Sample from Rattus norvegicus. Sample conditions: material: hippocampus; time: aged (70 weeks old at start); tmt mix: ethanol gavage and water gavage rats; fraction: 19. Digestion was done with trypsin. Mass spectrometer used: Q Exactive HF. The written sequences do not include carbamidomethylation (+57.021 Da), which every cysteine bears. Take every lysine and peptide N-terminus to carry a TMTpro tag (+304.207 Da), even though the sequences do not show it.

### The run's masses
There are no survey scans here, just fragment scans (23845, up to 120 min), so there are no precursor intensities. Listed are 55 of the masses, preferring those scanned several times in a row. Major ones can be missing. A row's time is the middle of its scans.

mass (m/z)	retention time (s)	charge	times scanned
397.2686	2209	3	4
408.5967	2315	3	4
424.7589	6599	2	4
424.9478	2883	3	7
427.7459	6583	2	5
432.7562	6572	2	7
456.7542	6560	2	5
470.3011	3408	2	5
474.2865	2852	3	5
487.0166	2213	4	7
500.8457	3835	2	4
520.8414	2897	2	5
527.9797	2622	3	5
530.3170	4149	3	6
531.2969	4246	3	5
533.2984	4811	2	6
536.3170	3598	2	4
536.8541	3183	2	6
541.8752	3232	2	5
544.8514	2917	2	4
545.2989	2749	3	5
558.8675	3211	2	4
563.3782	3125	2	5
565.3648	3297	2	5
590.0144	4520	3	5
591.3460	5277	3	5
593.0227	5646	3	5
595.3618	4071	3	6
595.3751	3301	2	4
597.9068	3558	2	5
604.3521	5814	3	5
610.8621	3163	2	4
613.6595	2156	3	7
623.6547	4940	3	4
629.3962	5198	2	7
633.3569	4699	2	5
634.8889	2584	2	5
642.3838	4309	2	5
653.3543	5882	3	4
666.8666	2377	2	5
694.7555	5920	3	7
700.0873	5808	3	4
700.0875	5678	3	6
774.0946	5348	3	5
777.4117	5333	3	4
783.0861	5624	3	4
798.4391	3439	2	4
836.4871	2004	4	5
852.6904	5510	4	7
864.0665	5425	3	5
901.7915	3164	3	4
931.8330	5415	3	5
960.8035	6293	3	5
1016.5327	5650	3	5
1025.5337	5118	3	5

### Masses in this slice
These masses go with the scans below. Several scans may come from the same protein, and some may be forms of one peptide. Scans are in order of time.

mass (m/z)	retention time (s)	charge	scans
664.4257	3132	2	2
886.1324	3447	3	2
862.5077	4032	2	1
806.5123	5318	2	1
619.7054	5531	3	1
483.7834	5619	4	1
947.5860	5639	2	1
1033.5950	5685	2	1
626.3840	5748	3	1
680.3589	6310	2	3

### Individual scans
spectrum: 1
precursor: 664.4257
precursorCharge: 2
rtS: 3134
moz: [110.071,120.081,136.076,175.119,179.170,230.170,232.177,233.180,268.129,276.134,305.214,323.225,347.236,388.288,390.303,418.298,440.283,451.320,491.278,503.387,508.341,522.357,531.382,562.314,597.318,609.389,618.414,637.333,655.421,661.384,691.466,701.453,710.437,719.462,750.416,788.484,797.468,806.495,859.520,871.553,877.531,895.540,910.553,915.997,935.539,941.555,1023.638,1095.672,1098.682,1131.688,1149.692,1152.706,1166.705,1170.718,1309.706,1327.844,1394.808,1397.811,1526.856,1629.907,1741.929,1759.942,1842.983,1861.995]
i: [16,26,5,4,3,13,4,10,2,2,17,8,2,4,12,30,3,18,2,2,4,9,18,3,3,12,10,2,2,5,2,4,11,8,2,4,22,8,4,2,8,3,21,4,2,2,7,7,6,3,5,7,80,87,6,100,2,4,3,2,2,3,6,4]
Fragment annotation:
451.320 → y1 +K
522.357 → y2 +A
609.389 → y3 +S
710.437 → y4 +T
797.468 → y5 +S
910.553 → y6 +L
418.298 → b1 +L
531.382 → b2 +L
618.414 → b3 +S
719.462 → b4 +T
806.495 → b5 +S
877.531 → b6 +A
701.453 → b4-H2O
788.484 → b5-H2O
859.520 → b6-H2O
390.303 → a1
503.387 → a2
691.466 → a4
655.421 → precursor-H2O(2+)
1327.844 → precursor
305.214 → tag ion
Proposed peptide: LLSTSAK 99%
Protein: Ubiquitin-conjugating enzyme E2E 1 (Ube2e1, A0ABK0LLZ6)

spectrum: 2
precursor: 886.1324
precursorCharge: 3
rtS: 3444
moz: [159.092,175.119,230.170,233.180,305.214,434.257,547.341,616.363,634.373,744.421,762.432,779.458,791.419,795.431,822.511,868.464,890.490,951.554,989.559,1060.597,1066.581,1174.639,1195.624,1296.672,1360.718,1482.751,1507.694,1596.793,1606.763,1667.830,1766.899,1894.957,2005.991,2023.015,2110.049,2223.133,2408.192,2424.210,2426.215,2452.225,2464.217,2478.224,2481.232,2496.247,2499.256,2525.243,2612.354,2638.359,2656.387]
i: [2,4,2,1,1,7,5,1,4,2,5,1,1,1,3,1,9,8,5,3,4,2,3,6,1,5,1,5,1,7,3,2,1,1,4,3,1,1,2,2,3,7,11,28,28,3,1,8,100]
Fragment annotation:
175.119 → y1 +R
822.511 → y4 +NTK
951.554 → y5 +E
1066.581 → y6 +D
1195.624 → y7 +E
1296.672 → y8 +T
1482.751 → y9 +W
1596.793 → y10 +N
1667.830 → y11 +A
1766.899 → y12 +V
1894.957 → y13 +Q
2023.015 → y14 +Q
2110.049 → y15 +S
2223.133 → y16 +I
434.257 → b1 +E
547.341 → b2 +I
634.373 → b3 +S
762.432 → b4 +Q
890.490 → b5 +Q
989.559 → b6 +V
1060.597 → b7 +A
1174.639 → b8 +N
1360.718 → b9 +W
2005.991 → y14-NH3
616.363 → b3-H2O
744.421 → b4-H2O
2656.387 → precursor
159.092 → imm W
305.214 → tag ion
Proposed peptide: EISQQVANWTEDENTKR 99%
Protein: Polyamine oxidase (Paox, A0A8I6AEP5)

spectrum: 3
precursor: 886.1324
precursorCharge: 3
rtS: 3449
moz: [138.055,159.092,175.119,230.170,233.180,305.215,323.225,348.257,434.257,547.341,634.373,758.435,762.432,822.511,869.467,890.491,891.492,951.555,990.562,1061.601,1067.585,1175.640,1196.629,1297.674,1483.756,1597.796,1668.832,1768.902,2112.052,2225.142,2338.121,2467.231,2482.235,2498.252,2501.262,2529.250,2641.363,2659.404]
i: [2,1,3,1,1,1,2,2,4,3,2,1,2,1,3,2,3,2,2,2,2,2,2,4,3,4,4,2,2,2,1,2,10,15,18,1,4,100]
The same precursor as scan 2 and at about the same time. Recurring here: scan 2's b1, b2, b3, b4, b5, y1, y4 and y5.
Fragment annotation:
175.119 → y1 +R
822.511 → y4 +NTK
951.555 → y5 +E
434.257 → b1 +E
547.341 → b2 +I
634.373 → b3 +S
762.432 → b4 +Q
890.491 → b5 +Q
159.092 → imm W
305.215 → tag ion
Proposed peptide: EISQQVANWTEDENTKR 90%
Protein: Polyamine oxidase (Paox, A0A8I6AEP5)

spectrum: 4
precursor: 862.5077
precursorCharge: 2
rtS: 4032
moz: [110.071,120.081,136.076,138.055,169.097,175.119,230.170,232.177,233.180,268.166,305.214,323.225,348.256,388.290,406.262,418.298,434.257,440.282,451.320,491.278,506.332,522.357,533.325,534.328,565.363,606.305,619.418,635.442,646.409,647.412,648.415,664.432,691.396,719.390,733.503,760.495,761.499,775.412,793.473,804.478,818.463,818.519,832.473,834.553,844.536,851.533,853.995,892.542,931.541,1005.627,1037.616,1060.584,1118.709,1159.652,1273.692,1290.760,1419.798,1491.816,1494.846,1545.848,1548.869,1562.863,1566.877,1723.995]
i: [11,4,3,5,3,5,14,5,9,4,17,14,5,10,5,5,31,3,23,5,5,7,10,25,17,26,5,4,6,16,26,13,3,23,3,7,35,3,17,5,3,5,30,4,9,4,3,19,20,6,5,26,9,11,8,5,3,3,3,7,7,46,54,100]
Fragment annotation:
451.320 → y1 +K
565.363 → y2 +N
664.432 → y3 +V
793.473 → y4 +E
892.542 → y5 +V
1005.627 → y6 +I
1118.709 → y7 +L
1290.760 → y9 +GD
434.257 → b1 +E
491.278 → b2 +G
606.305 → b3 +D
719.390 → b4 +L
832.473 → b5 +I
931.541 → b6 +V
1060.584 → b7 +E
1159.652 → b8 +V
1273.692 → b9 +N
406.262 → a1
691.396 → a4
804.478 → a5
853.995 → precursor-NH3(2+)
305.214 → tag ion
Proposed peptide: EGDLIVEVNK 99%
Protein: Membrane-associated guanylate kinase, WW and PDZ domain-containing protein 1 (Magi1, Q4L1J4)

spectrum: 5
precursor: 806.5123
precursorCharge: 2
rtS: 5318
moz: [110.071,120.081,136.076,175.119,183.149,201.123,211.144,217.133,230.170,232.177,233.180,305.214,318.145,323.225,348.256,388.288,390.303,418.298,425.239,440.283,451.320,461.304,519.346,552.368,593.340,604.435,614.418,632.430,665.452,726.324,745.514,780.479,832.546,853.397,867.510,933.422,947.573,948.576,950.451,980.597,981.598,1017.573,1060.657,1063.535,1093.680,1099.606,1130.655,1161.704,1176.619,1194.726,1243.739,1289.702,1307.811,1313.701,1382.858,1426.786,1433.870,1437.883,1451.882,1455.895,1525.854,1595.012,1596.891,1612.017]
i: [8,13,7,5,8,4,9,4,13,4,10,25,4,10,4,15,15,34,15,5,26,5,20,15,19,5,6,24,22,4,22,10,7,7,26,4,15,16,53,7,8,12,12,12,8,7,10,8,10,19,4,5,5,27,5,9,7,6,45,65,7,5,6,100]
Fragment annotation:
451.320 → y1 +K
552.368 → y2 +T
665.452 → y3 +L
780.479 → y4 +D
867.510 → y5 +S
980.597 → y6 +L
1093.680 → y7 +L
1194.726 → y8 +T
418.298 → b1 +I
519.346 → b2 +T
632.430 → b3 +L
745.514 → b4 +L
832.546 → b5 +S
947.573 → b6 +D
1060.657 → b7 +L
1161.704 → b8 +T
614.418 → b3-H2O
390.303 → a1
604.435 → a3
1612.017 → precursor
305.214 → tag ion
948.576 → b6 isotope
981.598 → y6 isotope
Proposed peptide: ITLLSDLTK 99%
Protein: Thioredoxin-dependent peroxide reductase, mitochondrial (Prdx3, Q9Z0V6)

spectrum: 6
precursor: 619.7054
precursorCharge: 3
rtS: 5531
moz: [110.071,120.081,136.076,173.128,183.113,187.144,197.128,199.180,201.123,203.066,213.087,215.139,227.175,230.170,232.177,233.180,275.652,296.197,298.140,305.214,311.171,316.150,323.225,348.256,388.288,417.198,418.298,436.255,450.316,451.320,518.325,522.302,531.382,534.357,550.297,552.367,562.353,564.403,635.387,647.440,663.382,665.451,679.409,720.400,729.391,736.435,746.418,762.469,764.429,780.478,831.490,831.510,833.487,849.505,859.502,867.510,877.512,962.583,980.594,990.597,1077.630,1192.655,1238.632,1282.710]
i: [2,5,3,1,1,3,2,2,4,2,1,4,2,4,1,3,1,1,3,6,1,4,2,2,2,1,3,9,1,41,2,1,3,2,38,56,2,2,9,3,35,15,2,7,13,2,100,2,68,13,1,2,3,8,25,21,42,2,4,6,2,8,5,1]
Compared with scan 5, this peptide measures about 245.08 Da heavier. Shared peaks include that scan's y1, y2, y3, y4, y5 and y6. Shifted by that mass: scan 5's b1 to 663.382 (b3 here), b2 to 764.429 (b4 here), b3 to 877.512 (b5 here), b4 to 990.597 (b6 here), b5 to 1077.630 (b7 here).
Fragment annotation:
451.320 → y1 +K
552.367 → y2 +T
665.451 → y3 +L
780.478 → y4 +D
867.510 → y5 +S
980.594 → y6 +L
436.255 → b1 +M
550.297 → b2 +N
663.382 → b3 +I
764.429 → b4 +T
877.512 → b5 +L
990.597 → b6 +L
1077.630 → b7 +S
1192.655 → b8 +D
534.357 → y2-H2O
647.440 → y3-H2O
762.469 → y4-H2O
849.505 → y5-H2O
962.583 → y6-H2O
746.418 → b4-H2O
859.502 → b5-H2O
522.302 → a2
635.387 → a3
736.435 → a4
173.128 → internal-LS-CO
183.113 → internal-LS-H2O
187.144 → internal-IT-CO
197.128 → internal-IT-H2O
199.180 → internal-LL-CO
201.123 → internal-LS
203.066 → internal-SD
215.139 → internal-IT
227.175 → internal-LL
298.140 → internal-LSD-H2O
316.150 → internal-LSD
417.198 → internal-SDLT
305.214 → tag ion
Proposed peptide: MNITLLSDLTK 99%
Protein: Thioredoxin-dependent peroxide reductase, mitochondrial (Prdx3, Q9Z0V6)

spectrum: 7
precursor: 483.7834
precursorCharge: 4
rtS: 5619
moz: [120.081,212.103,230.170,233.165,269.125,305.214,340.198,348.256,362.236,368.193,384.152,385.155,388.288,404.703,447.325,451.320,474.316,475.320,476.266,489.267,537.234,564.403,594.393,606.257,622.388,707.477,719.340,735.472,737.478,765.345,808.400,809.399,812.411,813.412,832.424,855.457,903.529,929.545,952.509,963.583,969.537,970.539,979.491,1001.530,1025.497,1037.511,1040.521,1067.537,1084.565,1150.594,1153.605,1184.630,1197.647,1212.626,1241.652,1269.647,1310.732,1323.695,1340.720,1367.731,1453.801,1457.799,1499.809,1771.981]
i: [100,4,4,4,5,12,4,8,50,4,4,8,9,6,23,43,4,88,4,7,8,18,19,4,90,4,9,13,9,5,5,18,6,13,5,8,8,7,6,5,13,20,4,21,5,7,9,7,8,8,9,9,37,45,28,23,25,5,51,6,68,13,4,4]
Fragment annotation:
451.320 → y1 +K
564.403 → y2 +I
1084.565 → y7
1197.647 → y8 +I
1310.732 → y9 +I
1457.799 → y10 +F
362.236 → b1 +G
475.320 → b2 +L
622.388 → b3 +F
735.472 → b4 +I
1001.530 → b6 +ID(+37.95)
1212.626 → b8 +PN
1269.647 → b9 +G
1067.537 → y7-NH3
447.325 → a2
594.393 → a3
707.477 → a4
1184.630 → a8
1241.652 → a9
212.103 → internal-PN
269.125 → internal-PNG
368.193 → internal-PNGV
120.081 → imm F
305.214 → tag ion
Proposed peptide: GLFIIDPNGVIK with a calcium ion in place of two protons (+37.947 Da); the site is not settled 90%
Protein: Thioredoxin-dependent peroxide reductase, mitochondrial (Prdx3, Q9Z0V6)

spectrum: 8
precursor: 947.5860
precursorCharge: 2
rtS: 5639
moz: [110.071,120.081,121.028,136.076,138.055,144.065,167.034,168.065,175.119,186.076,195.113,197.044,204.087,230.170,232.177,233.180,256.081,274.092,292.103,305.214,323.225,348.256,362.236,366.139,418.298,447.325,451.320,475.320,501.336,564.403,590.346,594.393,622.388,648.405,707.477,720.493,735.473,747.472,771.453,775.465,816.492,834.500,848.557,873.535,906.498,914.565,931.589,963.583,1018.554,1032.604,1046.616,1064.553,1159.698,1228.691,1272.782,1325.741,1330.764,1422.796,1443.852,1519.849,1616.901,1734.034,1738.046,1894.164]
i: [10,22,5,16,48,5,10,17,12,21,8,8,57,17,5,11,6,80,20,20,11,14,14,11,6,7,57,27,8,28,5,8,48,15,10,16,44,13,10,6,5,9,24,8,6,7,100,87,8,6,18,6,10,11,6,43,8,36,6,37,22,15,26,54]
Compared with scan 7, this peptide measures about 37.95 Da lighter. Recurring here: that scan's b1, b2, b3, b4, y1 and y2. Moved by the same mass: scan 7's b6 to 963.583, y7 to 1046.616, y8 to 1159.698, y9 to 1272.782.
Fragment annotation:
451.320 → y1 +K
564.403 → y2 +I
720.493 → y4 +GV
931.589 → y6 +PN
1046.616 → y7 +D
1159.698 → y8 +I
1272.782 → y9 +I
362.236 → b1 +G
475.320 → b2 +L
622.388 → b3 +F
735.473 → b4 +I
848.557 → b5 +I
963.583 → b6 +D
1330.764 → b10
1443.852 → b11 +I
914.565 → y6-NH3
447.325 → a2
594.393 → a3
707.477 → a4
1894.164 → precursor
120.081 → imm F
305.214 → tag ion
Proposed peptide: GLFIIDPNGVIK 99%
Protein: Thioredoxin-dependent peroxide reductase, mitochondrial (Prdx3, Q9Z0V6)

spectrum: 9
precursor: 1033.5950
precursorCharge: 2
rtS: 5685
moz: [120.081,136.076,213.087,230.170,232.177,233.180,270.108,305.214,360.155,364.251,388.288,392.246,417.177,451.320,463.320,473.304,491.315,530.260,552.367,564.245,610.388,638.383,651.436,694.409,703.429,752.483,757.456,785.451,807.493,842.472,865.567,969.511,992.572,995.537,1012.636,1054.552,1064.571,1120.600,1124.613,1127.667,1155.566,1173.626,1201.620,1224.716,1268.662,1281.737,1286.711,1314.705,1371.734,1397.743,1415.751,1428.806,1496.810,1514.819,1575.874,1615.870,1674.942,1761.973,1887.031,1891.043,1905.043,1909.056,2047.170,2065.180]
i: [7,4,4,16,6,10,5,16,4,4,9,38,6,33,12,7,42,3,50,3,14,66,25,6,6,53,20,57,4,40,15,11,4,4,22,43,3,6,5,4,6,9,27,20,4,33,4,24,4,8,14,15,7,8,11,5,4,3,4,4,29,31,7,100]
Fragment annotation:
451.320 → y1 +K
552.367 → y2 +T
651.436 → y3 +V
752.483 → y4 +T
865.567 → y5 +I
1012.636 → y6 +F
1127.667 → y7 +D
1224.716 → y8 +P
1281.737 → y9 +G
1428.806 → y10 +F
1575.874 → y11 +F
1674.942 → y12 +V
392.246 → b1 +S
491.315 → b2 +V
638.383 → b3 +F
785.451 → b4 +F
842.472 → b5 +G
1054.552 → b7 +PD
1201.620 → b8 +F
1314.705 → b9 +I
1415.751 → b10 +T
1514.819 → b11 +V
1615.870 → b12 +T
473.304 → b2-H2O
1397.743 → b10-H2O
1496.810 → b11-H2O
364.251 → a1
463.320 → a2
610.388 → a3
757.456 → a4
1173.626 → a8
1286.711 → a9
213.087 → internal-PD
270.108 → internal-GPD
360.155 → internal-PDF
417.177 → internal-FGPD
120.081 → imm F
305.214 → tag ion
Proposed peptide: SVFFGPDFITVTK 99%
Protein: NFU1 iron-sulfur cluster scaffold homolog, mitochondrial (Nfu1, D3ZA85)

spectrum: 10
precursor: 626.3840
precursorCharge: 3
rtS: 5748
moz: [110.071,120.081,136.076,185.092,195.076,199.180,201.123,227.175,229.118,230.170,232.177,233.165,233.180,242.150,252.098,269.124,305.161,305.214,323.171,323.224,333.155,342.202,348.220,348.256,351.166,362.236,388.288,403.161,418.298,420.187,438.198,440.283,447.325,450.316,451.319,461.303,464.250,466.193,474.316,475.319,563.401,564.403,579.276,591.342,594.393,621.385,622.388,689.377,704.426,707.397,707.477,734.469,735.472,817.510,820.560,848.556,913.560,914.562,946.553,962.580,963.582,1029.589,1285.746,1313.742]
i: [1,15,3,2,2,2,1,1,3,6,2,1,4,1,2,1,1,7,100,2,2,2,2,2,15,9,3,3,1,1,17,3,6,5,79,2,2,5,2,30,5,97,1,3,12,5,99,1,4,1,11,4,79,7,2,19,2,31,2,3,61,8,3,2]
Compared with scan 8, the neutral mass is about 17.03 Da lighter. The peaks in common include scan 8's b1, b2, b3, b4, b5, b6, y1 and y2. Moved by the same mass: that scan's b10 to 1313.742, y6 to 914.562, y7 to 1029.589.
Fragment annotation:
451.319 → y1 +K
564.403 → y2 +I
817.510 → y5 +N(-17.03)GV
914.562 → y6 +P
1029.589 → y7 +D
362.236 → b1 +G
475.319 → b2 +L
622.388 → b3 +F
735.472 → b4 +I
848.556 → b5 +I
963.582 → b6 +D
1313.742 → b10
447.325 → a2
594.393 → a3
707.477 → a4
820.560 → a5
1285.746 → a10
195.076 → internal-PN(-17.03)
199.180 → internal-II-CO
201.123 → internal-ID-CO
227.175 → internal-II
229.118 → internal-ID
252.098 → internal-PN(-17.03)G
342.202 → internal-IID
351.166 → internal-PN(-17.03)GV
464.250 → internal-PN(-17.03)GVI
120.081 → imm F
305.214 → tag ion
Proposed peptide: GLFIIDPN(-17.03)GVIK 70%
Protein: Thioredoxin-dependent peroxide reductase, mitochondrial (Prdx3, Q9Z0V6), if the peptide is right

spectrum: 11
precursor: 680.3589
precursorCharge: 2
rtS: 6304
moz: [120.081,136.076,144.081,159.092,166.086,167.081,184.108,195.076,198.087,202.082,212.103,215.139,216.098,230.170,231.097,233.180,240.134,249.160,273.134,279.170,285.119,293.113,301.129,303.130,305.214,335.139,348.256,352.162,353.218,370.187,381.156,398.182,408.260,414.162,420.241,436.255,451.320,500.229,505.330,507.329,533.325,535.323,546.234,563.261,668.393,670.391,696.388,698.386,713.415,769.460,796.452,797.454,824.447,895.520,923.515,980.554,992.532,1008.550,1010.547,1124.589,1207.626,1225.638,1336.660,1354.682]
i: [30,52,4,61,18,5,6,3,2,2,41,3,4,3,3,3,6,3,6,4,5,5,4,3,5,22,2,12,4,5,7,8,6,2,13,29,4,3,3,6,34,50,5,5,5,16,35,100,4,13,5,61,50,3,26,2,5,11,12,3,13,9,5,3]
Fragment annotation:
166.086 → y1 +F
352.162 → y2 +W
563.261 → y4 +PN
436.255 → b1 +M
535.323 → b2 +V
698.386 → b3 +Y
797.454 → b4 +V
1008.550 → b6 +PN
546.234 → y4-NH3
408.260 → a1
507.329 → a2
670.391 → a3
769.460 → a4
980.554 → a6
184.108 → internal-PN-CO
212.103 → internal-PN
273.134 → internal-NW-CO
301.129 → internal-NW
398.182 → internal-PNW
120.081 → imm F
136.076 → imm Y
159.092 → imm W
305.214 → tag ion
Proposed peptide: MVYVPNWF 99%
Protein: WD repeat-containing protein 48 (Wdr48, A6I3Y0)

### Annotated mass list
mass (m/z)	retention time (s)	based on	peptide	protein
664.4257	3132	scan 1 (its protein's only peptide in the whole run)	LLSTSAK	Ube2e1 (rests on one peptide)
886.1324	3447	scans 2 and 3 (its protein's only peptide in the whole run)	EISQQVANWTEDENTKR	Paox (rests on one peptide)
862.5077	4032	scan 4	EGDLIVEVNK	Magi1
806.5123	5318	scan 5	ITLLSDLTK	Prdx3
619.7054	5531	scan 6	MNITLLSDLTK	Prdx3
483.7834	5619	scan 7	GLFIIDPNGVIK with a calcium ion in place of two protons (+37.947 Da) (unlocalised)	Prdx3
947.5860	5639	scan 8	GLFIIDPNGVIK	Prdx3
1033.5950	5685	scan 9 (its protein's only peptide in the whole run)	SVFFGPDFITVTK	Nfu1 (rests on one peptide)
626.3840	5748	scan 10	GLFIIDPN(-17.03)GVIK (uncertain)	Prdx3, if the peptide is right
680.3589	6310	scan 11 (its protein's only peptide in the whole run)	MVYVPNWF	Wdr48 (rests on one peptide)

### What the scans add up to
- Scans 5, 6, 7 and 8: 3 peptides of Thioredoxin-dependent peroxide reductase, mitochondrial (Prdx3, Q9Z0V6). These scans cover residues 157-167 and 186-197 of its 257 residues. Scan 10 may belong here too.